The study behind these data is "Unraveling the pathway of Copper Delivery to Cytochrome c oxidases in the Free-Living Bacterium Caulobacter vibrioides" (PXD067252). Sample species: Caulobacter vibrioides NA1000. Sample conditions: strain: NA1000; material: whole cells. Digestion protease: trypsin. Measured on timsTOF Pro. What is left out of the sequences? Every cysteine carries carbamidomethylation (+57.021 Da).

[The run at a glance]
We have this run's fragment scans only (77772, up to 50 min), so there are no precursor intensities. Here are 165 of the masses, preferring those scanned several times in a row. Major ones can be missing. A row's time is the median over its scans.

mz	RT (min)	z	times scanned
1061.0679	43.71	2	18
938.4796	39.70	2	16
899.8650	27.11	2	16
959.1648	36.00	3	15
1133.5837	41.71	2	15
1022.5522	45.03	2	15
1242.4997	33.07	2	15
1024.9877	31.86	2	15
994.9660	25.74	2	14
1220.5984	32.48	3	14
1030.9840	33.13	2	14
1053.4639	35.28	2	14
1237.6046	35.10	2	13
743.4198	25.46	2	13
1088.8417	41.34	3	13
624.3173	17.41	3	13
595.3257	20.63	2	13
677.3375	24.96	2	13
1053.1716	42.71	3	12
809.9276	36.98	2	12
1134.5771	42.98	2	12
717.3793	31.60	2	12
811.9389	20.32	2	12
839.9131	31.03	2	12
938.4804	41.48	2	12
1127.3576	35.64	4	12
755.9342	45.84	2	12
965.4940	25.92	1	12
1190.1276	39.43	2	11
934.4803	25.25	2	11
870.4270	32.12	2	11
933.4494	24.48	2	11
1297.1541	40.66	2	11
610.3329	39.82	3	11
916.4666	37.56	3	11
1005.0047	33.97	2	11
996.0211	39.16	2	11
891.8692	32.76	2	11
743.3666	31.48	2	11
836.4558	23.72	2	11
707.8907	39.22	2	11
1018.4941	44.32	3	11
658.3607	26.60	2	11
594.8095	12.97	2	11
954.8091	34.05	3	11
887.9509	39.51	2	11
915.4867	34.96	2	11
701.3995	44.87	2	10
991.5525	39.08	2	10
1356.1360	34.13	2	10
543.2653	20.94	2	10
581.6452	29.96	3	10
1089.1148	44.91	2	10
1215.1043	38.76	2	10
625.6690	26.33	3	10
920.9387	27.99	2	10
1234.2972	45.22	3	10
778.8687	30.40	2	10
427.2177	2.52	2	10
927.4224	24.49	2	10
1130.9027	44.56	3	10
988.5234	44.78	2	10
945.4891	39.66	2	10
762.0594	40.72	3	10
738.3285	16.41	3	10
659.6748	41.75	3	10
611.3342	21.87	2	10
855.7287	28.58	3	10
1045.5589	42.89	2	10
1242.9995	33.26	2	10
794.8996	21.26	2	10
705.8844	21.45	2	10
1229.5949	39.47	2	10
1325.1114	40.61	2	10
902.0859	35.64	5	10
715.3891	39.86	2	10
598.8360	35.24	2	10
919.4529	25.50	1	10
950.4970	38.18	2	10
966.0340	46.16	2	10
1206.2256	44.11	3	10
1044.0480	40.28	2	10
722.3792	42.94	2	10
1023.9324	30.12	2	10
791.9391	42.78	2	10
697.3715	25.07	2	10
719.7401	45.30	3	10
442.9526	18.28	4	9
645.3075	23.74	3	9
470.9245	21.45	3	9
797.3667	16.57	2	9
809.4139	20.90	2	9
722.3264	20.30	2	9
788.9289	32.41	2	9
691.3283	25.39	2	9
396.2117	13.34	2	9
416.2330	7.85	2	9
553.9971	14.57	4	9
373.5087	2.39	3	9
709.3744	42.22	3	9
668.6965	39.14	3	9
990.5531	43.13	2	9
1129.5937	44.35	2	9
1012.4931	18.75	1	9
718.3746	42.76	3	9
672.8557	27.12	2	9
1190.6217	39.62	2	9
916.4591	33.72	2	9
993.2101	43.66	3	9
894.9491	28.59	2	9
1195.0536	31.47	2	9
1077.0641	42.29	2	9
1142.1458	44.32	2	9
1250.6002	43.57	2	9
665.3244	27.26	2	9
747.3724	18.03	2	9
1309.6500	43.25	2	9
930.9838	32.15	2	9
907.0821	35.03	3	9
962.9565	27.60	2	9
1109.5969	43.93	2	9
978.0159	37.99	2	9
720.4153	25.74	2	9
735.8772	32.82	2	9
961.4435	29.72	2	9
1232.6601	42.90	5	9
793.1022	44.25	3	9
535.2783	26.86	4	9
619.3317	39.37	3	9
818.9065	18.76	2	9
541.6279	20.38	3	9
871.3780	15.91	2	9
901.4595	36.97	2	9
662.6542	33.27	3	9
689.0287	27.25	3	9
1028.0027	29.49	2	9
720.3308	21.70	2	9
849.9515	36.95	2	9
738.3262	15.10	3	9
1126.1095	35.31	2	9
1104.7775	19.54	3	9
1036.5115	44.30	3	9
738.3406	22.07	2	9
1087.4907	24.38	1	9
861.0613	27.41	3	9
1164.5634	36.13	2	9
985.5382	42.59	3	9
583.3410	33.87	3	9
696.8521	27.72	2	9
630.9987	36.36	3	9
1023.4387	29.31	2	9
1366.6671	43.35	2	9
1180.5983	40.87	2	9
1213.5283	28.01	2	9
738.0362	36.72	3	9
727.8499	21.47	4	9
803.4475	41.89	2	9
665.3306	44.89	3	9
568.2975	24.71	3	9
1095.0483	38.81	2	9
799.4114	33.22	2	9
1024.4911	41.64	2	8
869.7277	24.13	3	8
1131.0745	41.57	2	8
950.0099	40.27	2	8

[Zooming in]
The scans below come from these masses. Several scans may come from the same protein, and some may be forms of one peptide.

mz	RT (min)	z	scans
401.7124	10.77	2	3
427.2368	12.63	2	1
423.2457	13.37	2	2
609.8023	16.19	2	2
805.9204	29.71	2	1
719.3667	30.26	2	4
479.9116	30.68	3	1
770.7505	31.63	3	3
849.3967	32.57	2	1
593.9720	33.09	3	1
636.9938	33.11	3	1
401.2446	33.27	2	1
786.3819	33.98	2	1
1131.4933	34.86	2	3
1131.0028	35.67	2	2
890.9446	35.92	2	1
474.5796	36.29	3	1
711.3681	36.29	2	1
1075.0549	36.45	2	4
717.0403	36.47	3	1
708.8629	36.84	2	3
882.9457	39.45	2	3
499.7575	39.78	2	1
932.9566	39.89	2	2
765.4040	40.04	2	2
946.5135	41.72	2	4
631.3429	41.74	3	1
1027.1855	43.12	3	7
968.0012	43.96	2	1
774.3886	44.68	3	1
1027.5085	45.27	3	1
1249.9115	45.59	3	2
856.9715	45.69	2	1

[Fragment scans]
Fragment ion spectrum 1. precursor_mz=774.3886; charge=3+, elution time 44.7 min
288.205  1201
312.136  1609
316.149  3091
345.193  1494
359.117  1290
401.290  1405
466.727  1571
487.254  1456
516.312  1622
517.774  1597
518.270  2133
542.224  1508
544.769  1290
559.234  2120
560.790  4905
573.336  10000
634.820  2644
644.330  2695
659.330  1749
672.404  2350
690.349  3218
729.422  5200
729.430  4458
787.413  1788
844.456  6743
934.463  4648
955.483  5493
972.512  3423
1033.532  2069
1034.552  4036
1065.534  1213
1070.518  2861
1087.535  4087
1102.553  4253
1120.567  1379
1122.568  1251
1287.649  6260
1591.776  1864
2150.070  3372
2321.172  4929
Assignments: no ion series assigned
Leading candidate: unknown
Several fragments fit a peptide of similar m/z: GIFEKDPFVSLDQDGVGDLIR, charge 3, m/z 774.06; its peaks: 288.21 y2, 401.29 y3, 516.31 y4, 573.34 y5, 672.40 y6, 690.35 b6, 729.42 y7, 844.46 y8, 934.46 b8, 972.51 y9, 1033.53 b9, 1087.54 y10, 1120.57 b10, 1287.65 y12, 2150.07 y19

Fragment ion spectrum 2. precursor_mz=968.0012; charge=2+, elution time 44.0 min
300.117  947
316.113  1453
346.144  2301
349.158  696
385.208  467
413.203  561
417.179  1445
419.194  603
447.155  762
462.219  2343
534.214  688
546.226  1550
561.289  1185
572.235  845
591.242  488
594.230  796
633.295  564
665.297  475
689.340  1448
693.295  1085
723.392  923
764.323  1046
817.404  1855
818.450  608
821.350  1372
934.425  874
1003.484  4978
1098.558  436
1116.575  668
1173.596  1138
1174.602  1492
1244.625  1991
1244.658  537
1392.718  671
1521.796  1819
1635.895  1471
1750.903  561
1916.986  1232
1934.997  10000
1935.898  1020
Assignments: 723.39 y7, 1098.56 y10, 1635.90 y15, 818.45 y15²⁺, 1750.90 y16, 300.12 b3, 413.20 b4, 385.21 a4, 1935.00 parent
Leading candidate: SPDLPVDIFLDHGVTGPR (90%)
From: Spermidine/putrescine import ATP-binding protein PotA (potA, A0A0H3CCT0)
Likely also present: MVDAEFAGIWQQVEADK, charge 2, m/z 968.96; its peaks: 346.14 b3, 417.18 b4, 462.22 y4, 546.23 b5, 561.29 y5, 693.30 b6, 764.32 b7, 817.40 y7, 821.35 b8, 1003.48 y8, 1116.58 y9, 1173.60 y10, 1244.63 y11

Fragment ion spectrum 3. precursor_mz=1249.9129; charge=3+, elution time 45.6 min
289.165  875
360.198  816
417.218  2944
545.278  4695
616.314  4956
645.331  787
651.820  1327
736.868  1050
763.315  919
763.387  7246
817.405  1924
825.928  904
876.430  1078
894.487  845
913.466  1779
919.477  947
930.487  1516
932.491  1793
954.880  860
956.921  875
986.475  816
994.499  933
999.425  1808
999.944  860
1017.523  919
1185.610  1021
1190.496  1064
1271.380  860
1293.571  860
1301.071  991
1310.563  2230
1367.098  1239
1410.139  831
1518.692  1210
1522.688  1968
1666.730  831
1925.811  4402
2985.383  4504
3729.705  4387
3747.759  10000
Assignments: 289.17 y2, 360.20 y3, 417.22 y4, 545.28 y5, 616.31 y6, 763.39 y7, 919.48 y9, 1925.81 y19, 645.33 b7, 817.41 b9, 930.49 b10, 1017.52 b11, 913.47 b10-NH3
Leading candidate: TGALTNSATISLLEDYTASDSDSDGDLDGVFAQGANR (90%)
From: Autotransporter protein (CCNA_00290, A0A0H3C5K7)

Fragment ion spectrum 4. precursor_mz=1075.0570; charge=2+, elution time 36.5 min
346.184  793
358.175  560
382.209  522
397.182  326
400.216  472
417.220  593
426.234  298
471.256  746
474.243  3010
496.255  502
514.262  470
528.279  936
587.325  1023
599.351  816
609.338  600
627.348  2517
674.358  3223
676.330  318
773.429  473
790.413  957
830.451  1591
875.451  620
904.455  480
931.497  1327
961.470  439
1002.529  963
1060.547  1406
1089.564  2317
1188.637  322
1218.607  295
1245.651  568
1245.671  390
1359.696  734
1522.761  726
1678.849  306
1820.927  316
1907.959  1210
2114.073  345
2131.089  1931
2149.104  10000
Assignments: 346.18 y4, 417.22 y5, 474.24 y6, 587.33 y7, 674.36 y8, 773.43 y9, 830.45 y10, 931.50 y11, 1002.53 y12, 1089.56 y13, 1188.64 y14, 1245.65 y15, 1359.70 y16, 1522.76 y17, 1678.85 y19, 875.45 y20²⁺, 1820.93 y21, 1907.96 y22, 400.22 b5, 471.26 b6, 528.28 b7, 627.35 b8, 790.41 b9, 904.46 b10, 961.47 b11, 1060.55 b12, 1218.61 b14, 382.21 b5-H2O, 609.34 b8-H2O, 599.35 a8, 2149.10 parent, 358.18 internal NGVS
Leading candidate: GAISAAGVYNGVSATGVSIGAGGGR (99%)
From: Autotransporter protein (CCNA_00290, A0A0H3C5K7)

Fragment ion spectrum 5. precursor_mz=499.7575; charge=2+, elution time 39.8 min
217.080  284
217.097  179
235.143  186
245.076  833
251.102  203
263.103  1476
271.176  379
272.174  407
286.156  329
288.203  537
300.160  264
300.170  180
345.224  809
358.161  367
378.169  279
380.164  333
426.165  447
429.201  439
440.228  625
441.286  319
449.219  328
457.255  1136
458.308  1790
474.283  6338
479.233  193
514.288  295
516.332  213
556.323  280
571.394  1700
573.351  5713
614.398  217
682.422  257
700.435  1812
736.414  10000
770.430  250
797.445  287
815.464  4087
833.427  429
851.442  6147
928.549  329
Assignments: 288.20 y2, 474.28 y3, 573.35 y4, 736.41 y5, 851.44 y6, 263.10 b2, 426.17 b3, 271.18 y2-NH3, 457.26 y3-NH3, 556.32 y4-NH3, 833.43 y6-H2O, 272.17 internal WL-CO, 286.16 internal VW, 300.17 internal WL, 378.17 internal DYV, 449.22 internal YVW
Leading candidate: FDYVWLR (99%)
From: Autotransporter protein (CCNA_00290, A0A0H3C5K7)
Likely also present: ALDEILGLR, charge 2, m/z 500.29; its peaks: 345.22 y3, 429.20 b4, 458.31 y4, 571.39 y5, 700.44 y6, 815.46 y7, 928.55 y8

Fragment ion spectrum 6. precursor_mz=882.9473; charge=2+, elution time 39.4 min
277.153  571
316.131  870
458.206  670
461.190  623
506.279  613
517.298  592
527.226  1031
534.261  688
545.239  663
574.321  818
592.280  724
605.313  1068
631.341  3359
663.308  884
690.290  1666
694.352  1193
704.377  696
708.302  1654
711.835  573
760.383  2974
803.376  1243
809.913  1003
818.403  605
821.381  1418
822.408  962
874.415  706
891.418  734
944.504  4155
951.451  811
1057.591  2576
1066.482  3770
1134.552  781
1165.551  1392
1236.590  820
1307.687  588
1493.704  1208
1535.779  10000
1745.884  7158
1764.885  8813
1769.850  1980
Assignments: 517.30 y5, 574.32 y6, 631.34 y7, 760.38 y8, 944.50 y10, 1057.59 y11, 1307.69 y13, 1535.78 y15, 458.21 b5, 545.24 b6, 708.30 b7, 821.38 b8, 1134.55 b11, 809.91 y16-H2O²⁺, 527.23 b6-H2O, 690.29 b7-H2O, 803.38 b8-H2O, 1764.89 parent, 277.15 internal YL, 316.13 internal PMS, 592.28 internal PMSYL
Leading candidate: AGTPMSYLALEGGVEAAK (99%)
From: Autotransporter protein (CCNA_00290, A0A0H3C5K7)

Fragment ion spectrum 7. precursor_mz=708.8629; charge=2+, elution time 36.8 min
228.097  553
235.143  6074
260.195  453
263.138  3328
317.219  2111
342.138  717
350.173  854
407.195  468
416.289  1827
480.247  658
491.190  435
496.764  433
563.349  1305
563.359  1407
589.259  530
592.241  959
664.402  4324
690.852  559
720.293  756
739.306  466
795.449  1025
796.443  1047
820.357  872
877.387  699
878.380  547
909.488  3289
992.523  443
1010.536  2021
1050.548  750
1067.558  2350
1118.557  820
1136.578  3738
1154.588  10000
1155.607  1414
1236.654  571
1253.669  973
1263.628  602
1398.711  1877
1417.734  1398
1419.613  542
Assignments: 260.20 y2, 317.22 y3, 416.29 y4, 563.36 y5, 664.40 y6, 795.45 y7, 909.49 y8, 1010.54 y9, 1067.56 y10, 1154.59 y11, 1253.67 y12, 263.14 b2, 350.17 b3, 407.20 b4, 992.52 y9-H2O, 496.76 y9-H2O²⁺, 1050.55 y10-NH3, 1136.58 y11-H2O, 235.14 a2
Leading candidate: YVSGTNMTFVGLK (99%)
From: Cytochrome c2 (CCNA_03030, A0A0H3CC26)

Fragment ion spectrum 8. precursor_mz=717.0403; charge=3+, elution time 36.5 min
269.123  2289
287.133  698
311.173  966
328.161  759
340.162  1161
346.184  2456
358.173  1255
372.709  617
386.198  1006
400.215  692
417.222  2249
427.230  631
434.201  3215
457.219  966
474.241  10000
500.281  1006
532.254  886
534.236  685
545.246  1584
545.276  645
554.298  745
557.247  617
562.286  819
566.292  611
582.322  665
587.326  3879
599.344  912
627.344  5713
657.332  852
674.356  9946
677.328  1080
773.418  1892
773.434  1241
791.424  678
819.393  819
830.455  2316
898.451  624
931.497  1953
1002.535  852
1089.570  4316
The same neutral mass as scan 4, at another charge and at about the same time. Shared peaks include scan 4's y6, y7, y8, y9, y10, y11, y12 and y13.
Assignments: 346.18 y4, 417.22 y5, 474.24 y6, 587.33 y7, 674.36 y8, 773.43 y9, 830.46 y10, 931.50 y11, 1002.54 y12, 1089.57 y13, 545.28 y13²⁺, 400.22 b5, 627.34 b8, 457.22 y6-NH3, 657.33 y8-NH3, 311.17 b4-H2O, 287.13 internal SAAG, 358.17 internal NGVS, 434.20 internal GVYN
Leading candidate: GAISAAGVYNGVSATGVSIGAGGGR (99%)
From: Autotransporter protein (CCNA_00290, A0A0H3C5K7)

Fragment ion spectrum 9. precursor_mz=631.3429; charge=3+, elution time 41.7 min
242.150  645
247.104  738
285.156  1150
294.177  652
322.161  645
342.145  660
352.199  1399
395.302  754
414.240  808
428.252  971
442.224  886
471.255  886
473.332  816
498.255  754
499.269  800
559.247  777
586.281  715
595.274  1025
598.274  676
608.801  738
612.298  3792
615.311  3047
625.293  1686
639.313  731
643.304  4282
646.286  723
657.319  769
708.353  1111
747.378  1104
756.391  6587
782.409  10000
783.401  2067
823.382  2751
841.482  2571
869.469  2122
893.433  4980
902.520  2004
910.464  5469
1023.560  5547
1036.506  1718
Assignments: 498.26 y4, 612.30 y5, 782.41 y7, 910.46 y8, 1023.56 y9, 442.22 b5, 586.28 b7, 643.30 b8, 756.39 b9, 869.47 b10, 595.27 y5-NH3, 708.35 y6-NH3, 893.43 y8-NH3, 625.29 b8-H2O, 615.31 a8, 841.48 a10, 242.15 internal LQ, 285.16 internal GLN
Leading candidate: IGGDVSGGLLLQGLNYSTK (95%)
From: Autotransporter protein (CCNA_00290, A0A0H3C5K7)

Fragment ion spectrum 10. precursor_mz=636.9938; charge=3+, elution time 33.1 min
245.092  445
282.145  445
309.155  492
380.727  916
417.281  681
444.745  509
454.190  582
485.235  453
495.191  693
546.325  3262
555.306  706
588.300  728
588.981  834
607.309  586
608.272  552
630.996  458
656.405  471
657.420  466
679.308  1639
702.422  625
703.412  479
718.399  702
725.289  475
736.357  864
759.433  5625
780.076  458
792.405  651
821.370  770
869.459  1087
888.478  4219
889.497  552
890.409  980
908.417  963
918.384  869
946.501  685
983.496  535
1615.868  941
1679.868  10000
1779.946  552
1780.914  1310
Assignments: 417.28 y4, 546.33 y5, 702.42 y7, 759.43 y8, 888.48 y9, 444.75 y9²⁺, 718.40 y14²⁺, 1679.87 y16, 1780.91 y17, 908.42 b9, 1615.87 y16-CH4SO, 309.16 b4-H2O, 890.41 b9-H2O, 631.00 parent-H2O³⁺, 495.19 internal PM[+15.9949]SY, 608.27 internal PM[+15.9949]SYL, 679.31 internal PM[+15.9949]SYLA
Leading candidate: AGTPM[+15.9949]SYLALEGGVEAAKK (99%)
From: Autotransporter protein (CCNA_00290, A0A0H3C5K7)

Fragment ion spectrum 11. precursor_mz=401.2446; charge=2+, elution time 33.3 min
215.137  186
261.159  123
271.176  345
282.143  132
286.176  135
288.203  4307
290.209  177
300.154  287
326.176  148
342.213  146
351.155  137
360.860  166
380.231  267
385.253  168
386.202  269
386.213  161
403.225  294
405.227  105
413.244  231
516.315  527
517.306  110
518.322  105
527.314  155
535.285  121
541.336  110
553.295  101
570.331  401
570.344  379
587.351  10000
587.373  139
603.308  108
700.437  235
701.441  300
Assignments: 288.20 y2, 403.23 y3, 516.32 y4, 587.35 y5, 700.44 y6, 215.14 b2, 286.18 b3, 271.18 y2-NH3, 386.20 y3-NH3, 570.33 y5-NH3, 342.21 y6-NH3²⁺, 300.15 internal ALD
Leading candidate: TIALDLR (99%)
From: Autotransporter protein (CCNA_00290, A0A0H3C5K7)

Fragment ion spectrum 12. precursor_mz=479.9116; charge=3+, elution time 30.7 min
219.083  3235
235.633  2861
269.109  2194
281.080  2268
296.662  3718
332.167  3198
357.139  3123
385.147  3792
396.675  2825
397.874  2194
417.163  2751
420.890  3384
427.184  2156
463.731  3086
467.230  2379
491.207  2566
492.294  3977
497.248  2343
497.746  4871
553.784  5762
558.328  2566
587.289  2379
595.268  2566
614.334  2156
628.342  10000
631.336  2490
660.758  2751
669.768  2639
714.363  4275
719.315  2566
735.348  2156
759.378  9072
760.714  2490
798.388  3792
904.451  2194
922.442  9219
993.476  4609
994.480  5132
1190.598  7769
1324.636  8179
Assignments: 628.34 y6, 759.38 y7, 922.44 y8, 993.48 y9, 497.25 y9²⁺, 553.78 y10²⁺, 1324.64 y12, 332.17 b3, 994.48 y9 M+1
Leading candidate: IAM[+15.9949]IAYMHSLGSK (99%)
From: Cytochrome c2 (CCNA_03030, A0A0H3CC26)

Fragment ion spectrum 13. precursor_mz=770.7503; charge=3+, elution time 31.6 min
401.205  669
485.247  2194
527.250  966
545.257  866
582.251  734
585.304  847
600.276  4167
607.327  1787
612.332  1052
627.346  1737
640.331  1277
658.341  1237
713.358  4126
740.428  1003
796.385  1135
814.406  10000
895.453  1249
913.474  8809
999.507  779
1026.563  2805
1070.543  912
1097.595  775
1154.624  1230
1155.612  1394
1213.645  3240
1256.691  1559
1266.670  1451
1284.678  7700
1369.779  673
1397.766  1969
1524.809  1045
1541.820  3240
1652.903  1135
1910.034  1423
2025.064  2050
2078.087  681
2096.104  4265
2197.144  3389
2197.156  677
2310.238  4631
Assignments: 485.25 y4, 600.28 y5, 713.36 y6, 814.41 y7, 913.47 y8, 1026.56 y9, 1097.60 y10, 1154.62 y11, 1524.81 y15, 1652.90 y16, 1910.03 y19, 2025.06 y20, 2096.10 y21, 2197.14 y22, 401.21 b4, 545.26 b6, 658.34 b7, 1213.65 b13, 607.33 b13²⁺, 1284.68 b14, 1397.77 b15, 2078.09 y21-H2O, 527.25 b6-H2O, 640.33 b7-H2O, 1266.67 b14-H2O, 1256.69 a14, 1369.78 a15, 2310.24 parent
Leading candidate: ITADGSIKPTTAGAIVTIDSNHK (99%)
From: Autotransporter protein (CCNA_00290, A0A0H3C5K7)

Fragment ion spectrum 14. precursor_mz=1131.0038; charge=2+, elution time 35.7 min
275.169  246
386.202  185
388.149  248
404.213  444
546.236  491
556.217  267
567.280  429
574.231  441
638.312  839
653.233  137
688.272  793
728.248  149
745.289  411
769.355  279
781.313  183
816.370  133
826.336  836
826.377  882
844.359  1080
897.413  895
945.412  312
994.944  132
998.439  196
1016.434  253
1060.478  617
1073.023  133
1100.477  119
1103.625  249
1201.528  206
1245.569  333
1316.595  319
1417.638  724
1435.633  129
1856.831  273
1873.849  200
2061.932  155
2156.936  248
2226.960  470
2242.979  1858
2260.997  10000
Assignments: 275.17 y2, 404.21 y3, 567.28 y4, 638.31 y5, 769.36 y6, 826.38 y7, 897.41 y8, 1060.48 y9, 1245.57 y11, 1316.60 y12, 1417.64 y13, 1873.85 y17, 994.94 y18²⁺, 388.15 b4, 574.23 b5, 688.27 b6, 745.29 b7, 844.36 b8, 945.41 b9, 1016.43 b10, 1201.53 b12, 1435.63 b14, 386.20 y3-H2O, 1856.83 y17-NH3, 556.22 b5-H2O, 826.34 b8-H2O, 998.44 b10-H2O, 2261.00 parent
Leading candidate: NSADWNGVTANAYAGMAYEQK (99%)
From: Autotransporter protein (CCNA_00290, A0A0H3C5K7)

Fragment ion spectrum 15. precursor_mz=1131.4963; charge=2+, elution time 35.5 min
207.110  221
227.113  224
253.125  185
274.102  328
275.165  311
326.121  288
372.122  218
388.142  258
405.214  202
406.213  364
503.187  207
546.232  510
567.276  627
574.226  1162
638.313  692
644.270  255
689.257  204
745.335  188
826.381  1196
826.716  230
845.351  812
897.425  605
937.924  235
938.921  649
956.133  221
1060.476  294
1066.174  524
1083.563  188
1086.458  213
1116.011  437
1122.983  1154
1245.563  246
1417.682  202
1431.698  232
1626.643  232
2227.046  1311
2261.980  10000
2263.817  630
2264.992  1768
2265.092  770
Compared with scan 14, the neutral mass is about 0.99 Da heavier. The peaks in common include scan 14's b4, b5, y4, y5, y7, y8, y9 and y11. Shifted by that mass: that scan's b6 to 689.26, b8 to 845.35.
Assignments: 567.28 y4, 638.31 y5, 826.38 y7, 897.43 y8, 1060.48 y9, 1245.56 y11, 937.92 y17²⁺, 388.14 b4, 574.23 b5, 689.26 b6, 845.35 b8, 546.23 a5, 1122.98 parent-NH3²⁺, 2261.98 parent, 274.10 internal SAD
Leading candidate: NSADWN[+0.9840]GVTANAYAGMAYEQK (98%)
From: Autotransporter protein (CCNA_00290, A0A0H3C5K7)

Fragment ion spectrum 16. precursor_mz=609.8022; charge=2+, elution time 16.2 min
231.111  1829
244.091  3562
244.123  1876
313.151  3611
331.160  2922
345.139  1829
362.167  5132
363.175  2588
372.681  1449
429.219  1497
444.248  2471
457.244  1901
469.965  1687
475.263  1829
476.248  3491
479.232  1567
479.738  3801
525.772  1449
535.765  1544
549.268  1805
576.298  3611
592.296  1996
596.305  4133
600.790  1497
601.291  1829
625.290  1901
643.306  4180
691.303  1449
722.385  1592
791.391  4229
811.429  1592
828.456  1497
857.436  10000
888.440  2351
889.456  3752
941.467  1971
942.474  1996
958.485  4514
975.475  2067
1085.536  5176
Assignments: no ion series assigned
Leading candidate: unknown

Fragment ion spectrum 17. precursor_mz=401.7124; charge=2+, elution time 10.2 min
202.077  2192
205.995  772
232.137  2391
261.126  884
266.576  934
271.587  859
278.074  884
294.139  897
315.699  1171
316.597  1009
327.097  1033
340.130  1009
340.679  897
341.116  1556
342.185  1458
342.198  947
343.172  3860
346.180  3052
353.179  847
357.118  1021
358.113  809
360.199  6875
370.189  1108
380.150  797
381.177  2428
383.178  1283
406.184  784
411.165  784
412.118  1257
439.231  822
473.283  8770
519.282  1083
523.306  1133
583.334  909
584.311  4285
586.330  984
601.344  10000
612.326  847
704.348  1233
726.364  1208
Assignments: 232.14 y2, 360.20 y3, 473.28 y4, 601.34 y5, 343.17 y3-NH3, 584.31 y5-NH3
Leading candidate: SNQIQGR (99%)
From: histidine kinase (CCNA_03171, A0A0H3CCG2)

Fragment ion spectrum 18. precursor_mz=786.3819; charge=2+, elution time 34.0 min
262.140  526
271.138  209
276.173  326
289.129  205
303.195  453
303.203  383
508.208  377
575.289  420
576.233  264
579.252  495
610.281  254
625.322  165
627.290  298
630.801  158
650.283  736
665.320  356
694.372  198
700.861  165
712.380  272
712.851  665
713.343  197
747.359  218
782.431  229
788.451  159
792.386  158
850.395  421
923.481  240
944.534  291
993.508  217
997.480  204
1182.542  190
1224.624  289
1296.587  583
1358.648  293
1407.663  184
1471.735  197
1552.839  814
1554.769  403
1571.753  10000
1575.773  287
Assignments: 262.14 y2, 508.21 y4, 579.25 y5, 650.28 y6, 850.40 y8, 997.48 y9, 1182.54 y11, 1296.59 y13, 712.85 y14²⁺, 276.17 b2, 575.29 b6, 993.51 b10, 1407.66 b14-H2O, 1571.75 parent
Leading candidate: FKGGNAFSLAAMDDK (99%)
From: Autotransporter protein (CCNA_00290, A0A0H3C5K7)

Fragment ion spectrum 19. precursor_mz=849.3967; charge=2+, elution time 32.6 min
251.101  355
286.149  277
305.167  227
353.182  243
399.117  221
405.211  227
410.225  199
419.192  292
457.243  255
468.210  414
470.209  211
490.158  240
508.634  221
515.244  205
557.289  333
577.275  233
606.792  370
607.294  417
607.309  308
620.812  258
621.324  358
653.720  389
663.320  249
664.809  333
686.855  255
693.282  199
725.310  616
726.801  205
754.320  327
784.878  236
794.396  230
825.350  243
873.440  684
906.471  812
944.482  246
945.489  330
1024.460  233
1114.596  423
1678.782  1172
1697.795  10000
Assignments: 419.19 y3, 873.44 y8, 944.48 y9, 606.79 y11²⁺, 784.88 y15²⁺, 754.32 b7, 825.35 b8, 1024.46 b10, 286.15 y2-H2O, 515.24 y4-NH3, 353.18 b4-H2O, 468.21 b5-H2O, 1697.80 parent, 607.29 y11²⁺ M+1
Leading candidate: EGALDHMAQAAALDER (90%)
From: histidine kinase (CCNA_03171, A0A0H3CCG2)

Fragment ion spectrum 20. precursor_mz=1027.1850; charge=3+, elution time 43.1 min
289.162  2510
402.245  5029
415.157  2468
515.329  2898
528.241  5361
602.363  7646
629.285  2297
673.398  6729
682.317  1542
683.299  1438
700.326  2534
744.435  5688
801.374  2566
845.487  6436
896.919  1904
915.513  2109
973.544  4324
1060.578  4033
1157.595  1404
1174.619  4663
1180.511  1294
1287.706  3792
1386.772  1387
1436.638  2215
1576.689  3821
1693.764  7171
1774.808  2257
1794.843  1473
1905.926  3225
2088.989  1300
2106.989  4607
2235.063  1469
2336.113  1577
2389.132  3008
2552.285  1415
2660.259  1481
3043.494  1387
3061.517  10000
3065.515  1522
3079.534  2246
Assignments: 289.16 y2, 402.25 y3, 515.33 y4, 602.36 y5, 673.40 y6, 744.44 y7, 845.49 y8, 973.54 y10, 1060.58 y11, 1174.62 y12, 1287.71 y13, 1386.77 y14, 2552.29 y26, 415.16 b4, 528.24 b5, 629.29 b6, 700.33 b7, 801.37 b8, 1180.51 b11, 1436.64 b14, 1693.76 b17, 1905.93 b19, 2106.99 b21, 2235.06 b23, 2336.11 b24, 1157.60 y12-NH3, 682.32 b7-H2O, 683.30 b7-NH3, 1576.69 b16-H2O, 1774.81 b18-H2O, 2088.99 b21-H2O, 2389.13 b25-H2O, 2660.26 b28-H2O, 3079.53 parent
Leading candidate: NDGQITATSYEANATGVVLNSGATAASILNR (99%)
From: Autotransporter protein (CCNA_00290, A0A0H3C5K7)

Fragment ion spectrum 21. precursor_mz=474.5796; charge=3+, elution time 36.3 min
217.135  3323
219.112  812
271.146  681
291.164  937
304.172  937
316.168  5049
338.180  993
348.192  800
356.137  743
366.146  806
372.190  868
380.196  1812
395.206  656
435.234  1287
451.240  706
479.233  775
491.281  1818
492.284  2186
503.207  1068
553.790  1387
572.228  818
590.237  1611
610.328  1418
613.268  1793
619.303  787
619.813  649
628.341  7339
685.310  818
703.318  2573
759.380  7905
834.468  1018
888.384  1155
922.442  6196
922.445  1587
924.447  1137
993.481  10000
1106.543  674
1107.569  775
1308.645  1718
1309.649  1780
Against scan 12, the neutral mass is about 16.00 Da lighter. The peaks in common include that scan's y6, y7, y8, y9 and y10²⁺. Shifted by that mass: that scan's b3 to 316.17, y12 to 1308.65.
Assignments: 291.16 y3, 491.28 y5, 628.34 y6, 759.38 y7, 380.20 y7²⁺, 922.45 y8, 993.48 y9, 553.79 y10²⁺, 619.30 y11²⁺, 1308.65 y12, 316.17 b3, 610.33 y6-H2O, 338.18 internal HSL, 348.19 internal IAY, 356.14 internal MHS, 366.15 internal AYM, 395.21 internal HSLG, 479.23 internal MIAY, 503.21 internal AYMH, 1309.65 y12 M+1
Leading candidate: IAMIAYMHSLGSK (99%)
From: Cytochrome c2 (CCNA_03030, A0A0H3CC26)

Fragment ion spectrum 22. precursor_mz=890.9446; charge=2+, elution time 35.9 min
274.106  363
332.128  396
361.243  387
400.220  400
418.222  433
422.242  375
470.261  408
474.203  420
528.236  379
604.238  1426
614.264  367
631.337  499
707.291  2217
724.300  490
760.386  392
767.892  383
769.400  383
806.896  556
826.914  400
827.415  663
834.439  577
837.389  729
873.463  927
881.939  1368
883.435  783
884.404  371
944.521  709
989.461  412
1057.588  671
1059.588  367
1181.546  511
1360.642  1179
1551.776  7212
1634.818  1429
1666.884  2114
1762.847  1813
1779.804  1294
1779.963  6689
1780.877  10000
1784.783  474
Compared with scan 6, the neutral mass is about 15.99 Da heavier. Recurring here: that scan's y7, y8, y10 and y11. Moved by the same mass: that scan's b5 to 474.20, b7 to 724.30, b8 to 837.39, y15 to 1551.78.
Assignments: 418.22 y4, 631.34 y7, 760.39 y8, 873.46 y9, 944.52 y10, 1057.59 y11, 1551.78 y15, 826.91 y16²⁺, 474.20 b5, 724.30 b7, 837.39 b8, 400.22 y4-H2O, 1634.82 y16-H2O, 881.94 parent-H2O²⁺, 1780.88 parent, 332.13 internal PM[+15.9949]S, 827.42 y16²⁺ M+1
Leading candidate: AGTPM[+15.9949]SYLALEGGVEAAK (99%)
From: Autotransporter protein (CCNA_00290, A0A0H3C5K7)

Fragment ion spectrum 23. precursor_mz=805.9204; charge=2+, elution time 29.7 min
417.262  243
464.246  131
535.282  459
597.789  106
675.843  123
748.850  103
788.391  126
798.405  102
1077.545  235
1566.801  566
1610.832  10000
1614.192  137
Assignments: 464.25 y4, 535.28 y5, 597.79 y11²⁺, 675.84 y12²⁺, 417.26 b3, 1610.83 parent
Leading candidate: LFRPFTQADASTTR (90%)
From: histidine kinase (CCNA_03171, A0A0H3CCG2)

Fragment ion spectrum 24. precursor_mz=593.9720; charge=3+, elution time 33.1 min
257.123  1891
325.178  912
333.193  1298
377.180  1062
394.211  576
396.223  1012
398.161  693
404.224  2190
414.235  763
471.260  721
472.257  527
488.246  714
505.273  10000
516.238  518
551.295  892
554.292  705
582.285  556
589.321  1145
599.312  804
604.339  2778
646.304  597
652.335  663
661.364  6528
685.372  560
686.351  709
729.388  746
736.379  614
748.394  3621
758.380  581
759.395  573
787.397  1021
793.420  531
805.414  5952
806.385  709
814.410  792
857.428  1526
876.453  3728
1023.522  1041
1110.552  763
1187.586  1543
Assignments: 404.22 y4, 505.27 y5, 604.34 y6, 661.36 y7, 748.39 y8, 805.41 y9, 876.45 y10, 1023.52 y11, 1110.55 y12, 414.24 b5, 599.31 b7, 488.25 y5-NH3, 787.40 y9-H2O, 396.22 b5-H2O, 582.29 b7-NH3, 652.34 b8-H2O, 257.12 internal ANA, 377.18 internal AASF
Leading candidate: GALTANAASFAGSGVTASAR (99%)
From: Autotransporter protein (CCNA_00290, A0A0H3C5K7)

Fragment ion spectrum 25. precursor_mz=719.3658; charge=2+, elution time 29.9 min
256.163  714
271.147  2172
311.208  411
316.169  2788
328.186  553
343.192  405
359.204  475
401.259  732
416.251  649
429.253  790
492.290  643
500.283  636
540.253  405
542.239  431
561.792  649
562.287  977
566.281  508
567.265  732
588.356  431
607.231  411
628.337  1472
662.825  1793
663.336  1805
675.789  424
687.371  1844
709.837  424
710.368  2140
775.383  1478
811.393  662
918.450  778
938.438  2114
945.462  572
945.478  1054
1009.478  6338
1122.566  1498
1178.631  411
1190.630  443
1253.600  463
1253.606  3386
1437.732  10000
Against scan 21, this peptide measures about 16.00 Da heavier. The peaks in common include scan 21's b3 and y6. Moved by the same mass, divided by the ion's charge: scan 21's y7 to 775.38, y8 to 938.44, y9 to 1009.48, y10²⁺ to 561.79.
Assignments: 628.34 y6, 775.38 y7, 938.44 y8, 1009.48 y9, 1122.57 y10, 561.79 y10²⁺, 1253.60 y11, 662.83 y12²⁺, 316.17 b3, 429.25 b4, 500.28 b5, 945.48 y9-CH4SO, 401.26 a4, 710.37 parent-H2O²⁺, 1437.73 parent
Leading candidate: IAMIAYM[+15.9949]HSLGSK (99%)
From: Cytochrome c2 (CCNA_03030, A0A0H3CC26)

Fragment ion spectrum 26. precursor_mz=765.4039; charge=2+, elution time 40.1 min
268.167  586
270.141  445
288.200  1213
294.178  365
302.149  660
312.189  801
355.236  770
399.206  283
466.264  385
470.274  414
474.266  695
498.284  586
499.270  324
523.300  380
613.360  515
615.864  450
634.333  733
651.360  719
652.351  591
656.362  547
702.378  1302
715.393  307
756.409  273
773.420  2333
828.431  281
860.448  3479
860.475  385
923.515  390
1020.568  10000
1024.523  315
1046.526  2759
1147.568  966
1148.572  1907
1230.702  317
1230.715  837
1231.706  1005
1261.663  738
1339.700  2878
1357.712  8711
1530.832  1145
Assignments: 288.20 y2, 474.27 y4, 702.38 y6, 773.42 y7, 860.45 y8, 1046.53 y9, 1147.57 y10, 1357.71 y12, 270.14 b3, 828.43 b8, 1339.70 y12-H2O, 466.26 b5-H2O, 652.35 b6-H2O, 756.41 parent-H2O²⁺, 312.19 internal PLT
Leading candidate: TAPLTWSAEVADLR (99%)
From: Chromosome replication regulator protein HdaA (hdaA, A0A0H3C884)

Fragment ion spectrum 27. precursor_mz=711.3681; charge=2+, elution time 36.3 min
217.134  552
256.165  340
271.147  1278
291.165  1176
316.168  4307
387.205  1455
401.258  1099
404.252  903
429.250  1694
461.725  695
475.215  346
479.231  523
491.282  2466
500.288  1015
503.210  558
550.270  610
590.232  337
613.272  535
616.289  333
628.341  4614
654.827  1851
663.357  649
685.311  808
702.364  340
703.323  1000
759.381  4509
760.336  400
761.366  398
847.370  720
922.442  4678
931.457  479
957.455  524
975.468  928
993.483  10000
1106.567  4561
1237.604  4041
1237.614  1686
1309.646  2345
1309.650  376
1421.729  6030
Same neutral mass as scan 21, at another charge and at about the same time. The peaks in common include that scan's b3, y3, y5, y6, y7, y8 and y9.
Assignments: 291.17 y3, 404.25 y4, 491.28 y5, 628.34 y6, 759.38 y7, 922.44 y8, 461.73 y8²⁺, 993.48 y9, 1106.57 y10, 1237.60 y11, 654.83 y12²⁺, 316.17 b3, 429.25 b4, 500.29 b5, 663.36 b6, 931.46 b8, 975.47 y9-H2O, 401.26 a4, 702.36 parent-H2O²⁺, 1421.73 parent, 387.21 internal AMIA, 479.23 internal MIAY, 503.21 internal AYMH
Leading candidate: IAMIAYMHSLGSK (99%)
From: Cytochrome c2 (CCNA_03030, A0A0H3CC26)

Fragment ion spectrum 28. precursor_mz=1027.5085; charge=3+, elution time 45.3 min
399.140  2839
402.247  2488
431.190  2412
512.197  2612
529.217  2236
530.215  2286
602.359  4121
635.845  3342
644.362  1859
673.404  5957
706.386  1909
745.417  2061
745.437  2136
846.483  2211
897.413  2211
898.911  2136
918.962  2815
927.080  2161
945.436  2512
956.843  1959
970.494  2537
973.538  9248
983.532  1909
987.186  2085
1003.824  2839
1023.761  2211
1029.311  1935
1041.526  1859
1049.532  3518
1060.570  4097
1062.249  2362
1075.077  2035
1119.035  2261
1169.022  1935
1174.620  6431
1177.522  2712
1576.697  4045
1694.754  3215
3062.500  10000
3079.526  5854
Assignments: 402.25 y3, 602.36 y5, 673.40 y6, 973.54 y10, 1060.57 y11, 1174.62 y12, 644.36 y13²⁺, 529.22 b5, 1694.75 b17, 635.85 y13-NH3²⁺, 512.20 b5-NH3
Leading candidate: N[+0.9840]DGQITATSYEANATGVVLNSGATAASILNR (45%); or NDGQ[+0.9840]ITATSYEANATGVVLNSGATAASILNR (35%)
From: Autotransporter protein (CCNA_00290, A0A0H3C5K7), if the peptide is right

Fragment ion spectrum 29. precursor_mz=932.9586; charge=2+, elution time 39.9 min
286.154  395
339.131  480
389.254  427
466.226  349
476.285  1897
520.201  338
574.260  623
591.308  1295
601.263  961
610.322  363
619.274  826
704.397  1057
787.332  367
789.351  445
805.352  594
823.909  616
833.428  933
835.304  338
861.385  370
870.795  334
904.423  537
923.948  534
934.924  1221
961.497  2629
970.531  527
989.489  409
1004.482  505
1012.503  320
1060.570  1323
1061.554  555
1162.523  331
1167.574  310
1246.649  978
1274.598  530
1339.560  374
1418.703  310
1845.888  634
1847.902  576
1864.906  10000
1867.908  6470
Assignments: 389.25 y3, 476.29 y4, 591.31 y5, 704.40 y6, 833.43 y7, 961.50 y8, 1060.57 y9, 1246.65 y10, 520.20 b5, 619.27 b6, 805.35 b7, 904.42 b8, 1274.60 b11, 601.26 b6-H2O, 787.33 b7-H2O, 923.95 parent-H2O²⁺, 1864.91 parent
Leading candidate: YGPDSVWVQEIN[+0.9840]SLTR (99%)
From: Autotransporter protein (CCNA_00290, A0A0H3C5K7)

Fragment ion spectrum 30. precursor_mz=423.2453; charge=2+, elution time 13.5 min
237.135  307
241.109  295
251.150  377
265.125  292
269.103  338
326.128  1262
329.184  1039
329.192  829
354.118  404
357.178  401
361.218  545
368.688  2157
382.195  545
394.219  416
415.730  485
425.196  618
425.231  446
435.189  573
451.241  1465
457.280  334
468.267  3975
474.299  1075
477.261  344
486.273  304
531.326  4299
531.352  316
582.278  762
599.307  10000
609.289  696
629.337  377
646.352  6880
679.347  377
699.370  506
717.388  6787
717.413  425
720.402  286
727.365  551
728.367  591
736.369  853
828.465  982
Assignments: 361.22 y3, 474.30 y4, 531.33 y5, 646.35 y6, 717.39 y7, 457.28 y4-NH3, 699.37 y7-H2O, 357.18 internal ADGL
Leading candidate: KADGLVSR (99%)
From: histidine kinase (CCNA_03171, A0A0H3CCG2)

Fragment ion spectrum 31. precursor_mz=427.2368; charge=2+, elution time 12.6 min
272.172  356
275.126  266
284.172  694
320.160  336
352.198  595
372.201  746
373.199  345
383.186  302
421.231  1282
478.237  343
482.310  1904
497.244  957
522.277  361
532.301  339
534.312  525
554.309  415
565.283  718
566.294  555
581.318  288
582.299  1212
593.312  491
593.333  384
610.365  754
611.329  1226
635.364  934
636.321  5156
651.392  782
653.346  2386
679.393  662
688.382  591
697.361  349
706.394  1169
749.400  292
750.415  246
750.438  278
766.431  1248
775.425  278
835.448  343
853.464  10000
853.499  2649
Assignments: 284.17 y2, 421.23 y3, 534.31 y4, 635.36 y5, 706.39 y6, 320.16 b3, 688.38 y6-H2O, 853.46 parent
Leading candidate: FATLHHK (90%)
From: histidine kinase (CCNA_03171, A0A0H3CCG2)
Likely also present: SRQPPIR, charge 2, m/z 427.25; its peaks: 372.20 b3, 482.31 y4, 610.37 y5, 679.39 b6

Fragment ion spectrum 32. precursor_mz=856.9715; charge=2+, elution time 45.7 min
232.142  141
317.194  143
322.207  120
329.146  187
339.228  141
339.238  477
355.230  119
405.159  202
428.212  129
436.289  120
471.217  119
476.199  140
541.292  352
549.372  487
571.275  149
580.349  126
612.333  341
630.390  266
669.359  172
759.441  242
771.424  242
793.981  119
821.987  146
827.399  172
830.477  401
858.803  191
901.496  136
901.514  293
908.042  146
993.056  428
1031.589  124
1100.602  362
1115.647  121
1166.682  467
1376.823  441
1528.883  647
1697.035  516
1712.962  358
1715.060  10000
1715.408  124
Assignments: no ion series assigned
Leading candidate: unknown
Several fragments fit a peptide of similar m/z: AAAVDLAAQAAETVLAAR, charge 2, m/z 856.47; its peaks: 317.19 y3, 428.21 b5, 612.33 b7, 630.39 y6, 759.44 y7, 830.48 y8, 901.51 y9, 1100.60 y11

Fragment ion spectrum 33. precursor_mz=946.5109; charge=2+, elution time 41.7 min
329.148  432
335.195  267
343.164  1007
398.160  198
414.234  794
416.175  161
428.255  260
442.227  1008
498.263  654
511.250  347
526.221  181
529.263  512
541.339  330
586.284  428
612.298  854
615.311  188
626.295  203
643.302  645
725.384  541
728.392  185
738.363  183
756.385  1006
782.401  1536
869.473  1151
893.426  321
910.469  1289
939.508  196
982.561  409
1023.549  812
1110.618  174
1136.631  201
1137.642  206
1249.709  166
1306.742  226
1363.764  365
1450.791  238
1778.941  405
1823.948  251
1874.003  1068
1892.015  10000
The same neutral mass as scan 9, in a different charge state and at about the same time. Recurring here: scan 9's b8, b9, b10, y4, y5, y7, y8 and y9.
Assignments: 335.20 y3, 498.26 y4, 612.30 y5, 725.38 y6, 782.40 y7, 910.47 y8, 1023.55 y9, 1136.63 y10, 1249.71 y11, 1306.74 y12, 1363.76 y13, 1450.79 y14, 1778.94 y18, 343.16 b4, 442.23 b5, 529.26 b6, 586.28 b7, 643.30 b8, 756.39 b9, 869.47 b10, 982.56 b11, 1110.62 b12, 893.43 y8-NH3, 511.25 b6-H2O, 414.23 a5, 615.31 a8, 728.39 a9, 1892.02 parent, 329.15 internal GGDV, 1137.64 y10 M+1
Leading candidate: IGGDVSGGLLLQGLNYSTK (99%)
From: Autotransporter protein (CCNA_00290, A0A0H3C5K7)

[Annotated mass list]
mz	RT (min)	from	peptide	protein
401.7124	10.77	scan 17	SNQIQGR	histidine kinase (A0A0H3CCG2)
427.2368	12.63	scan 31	FATLHHK	histidine kinase (A0A0H3CCG2)
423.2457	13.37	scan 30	KADGLVSR	histidine kinase (A0A0H3CCG2)
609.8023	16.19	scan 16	unlabelled	-
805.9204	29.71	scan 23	LFRPFTQADASTTR	histidine kinase (A0A0H3CCG2)
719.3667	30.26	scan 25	IAMIAYM[+15.9949]HSLGSK	Cytochrome c2 (A0A0H3CC26)
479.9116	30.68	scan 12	IAM[+15.9949]IAYMHSLGSK	Cytochrome c2 (A0A0H3CC26)
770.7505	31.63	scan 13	ITADGSIKPTTAGAIVTIDSNHK	Autotransporter protein (A0A0H3C5K7)
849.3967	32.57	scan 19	EGALDHMAQAAALDER	histidine kinase (A0A0H3CCG2)
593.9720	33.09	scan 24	GALTANAASFAGSGVTASAR	Autotransporter protein (A0A0H3C5K7)
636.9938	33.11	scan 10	AGTPM[+15.9949]SYLALEGGVEAAKK	Autotransporter protein (A0A0H3C5K7)
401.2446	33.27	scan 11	TIALDLR	Autotransporter protein (A0A0H3C5K7)
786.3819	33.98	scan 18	FKGGNAFSLAAMDDK	Autotransporter protein (A0A0H3C5K7)
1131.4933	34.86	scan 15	NSADWN[+0.9840]GVTANAYAGMAYEQK	Autotransporter protein (A0A0H3C5K7)
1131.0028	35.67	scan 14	NSADWNGVTANAYAGMAYEQK	Autotransporter protein (A0A0H3C5K7)
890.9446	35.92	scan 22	AGTPM[+15.9949]SYLALEGGVEAAK	Autotransporter protein (A0A0H3C5K7)
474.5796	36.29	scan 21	IAMIAYMHSLGSK	Cytochrome c2 (A0A0H3CC26)
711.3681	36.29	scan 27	IAMIAYMHSLGSK	Cytochrome c2 (A0A0H3CC26)
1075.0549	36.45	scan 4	GAISAAGVYNGVSATGVSIGAGGGR	Autotransporter protein (A0A0H3C5K7)
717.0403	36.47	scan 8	GAISAAGVYNGVSATGVSIGAGGGR	Autotransporter protein (A0A0H3C5K7)
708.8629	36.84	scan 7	YVSGTNMTFVGLK	Cytochrome c2 (A0A0H3CC26)
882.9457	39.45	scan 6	AGTPMSYLALEGGVEAAK	Autotransporter protein (A0A0H3C5K7)
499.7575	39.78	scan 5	FDYVWLR	Autotransporter protein (A0A0H3C5K7)
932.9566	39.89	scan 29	YGPDSVWVQEIN[+0.9840]SLTR	Autotransporter protein (A0A0H3C5K7)
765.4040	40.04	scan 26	TAPLTWSAEVADLR	hdaA
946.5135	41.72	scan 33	IGGDVSGGLLLQGLNYSTK	Autotransporter protein (A0A0H3C5K7)
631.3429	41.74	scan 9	IGGDVSGGLLLQGLNYSTK	Autotransporter protein (A0A0H3C5K7)
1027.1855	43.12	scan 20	NDGQITATSYEANATGVVLNSGATAASILNR	Autotransporter protein (A0A0H3C5K7)
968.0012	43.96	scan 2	SPDLPVDIFLDHGVTGPR	potA
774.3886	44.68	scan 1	unlabelled	-
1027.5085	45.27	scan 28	N[+0.9840]DGQITATSYEANATGVVLNSGATAASILNR (only a guess)	Autotransporter protein (A0A0H3C5K7), if the peptide is right
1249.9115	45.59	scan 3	TGALTNSATISLLEDYTASDSDSDGDLDGVFAQGANR	Autotransporter protein (A0A0H3C5K7)
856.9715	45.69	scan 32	unlabelled	-

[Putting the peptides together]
- Scans 3, 4, 5, 6, 8, 9, 10, 11, 13, 14, 15, 18, 20, 22, 24, 29 and 33: 13 peptides of Autotransporter protein (CCNA_00290, A0A0H3C5K7). These scans cover residues 55-77, 102-138, 273-291, 349-373, 383-433, 506-512, 802-817, 923-943, 955-961, 1027-1041 and 1053-1071 of its 1085 residues. Scan 28 may belong here too.
- Scans 7, 12, 21, 25 and 27: 2 peptides of Cytochrome c2 (CCNA_03030, A0A0H3CC26). These scans cover residues 144-156 and 162-174 of its 228 residues.
- Scans 17, 19, 23, 30 and 31: 5 peptides of histidine kinase (CCNA_03171, A0A0H3CCG2). These scans cover residues 81-87, 205-220, 250-256, 374-381 and 636-649 of its 850 residues.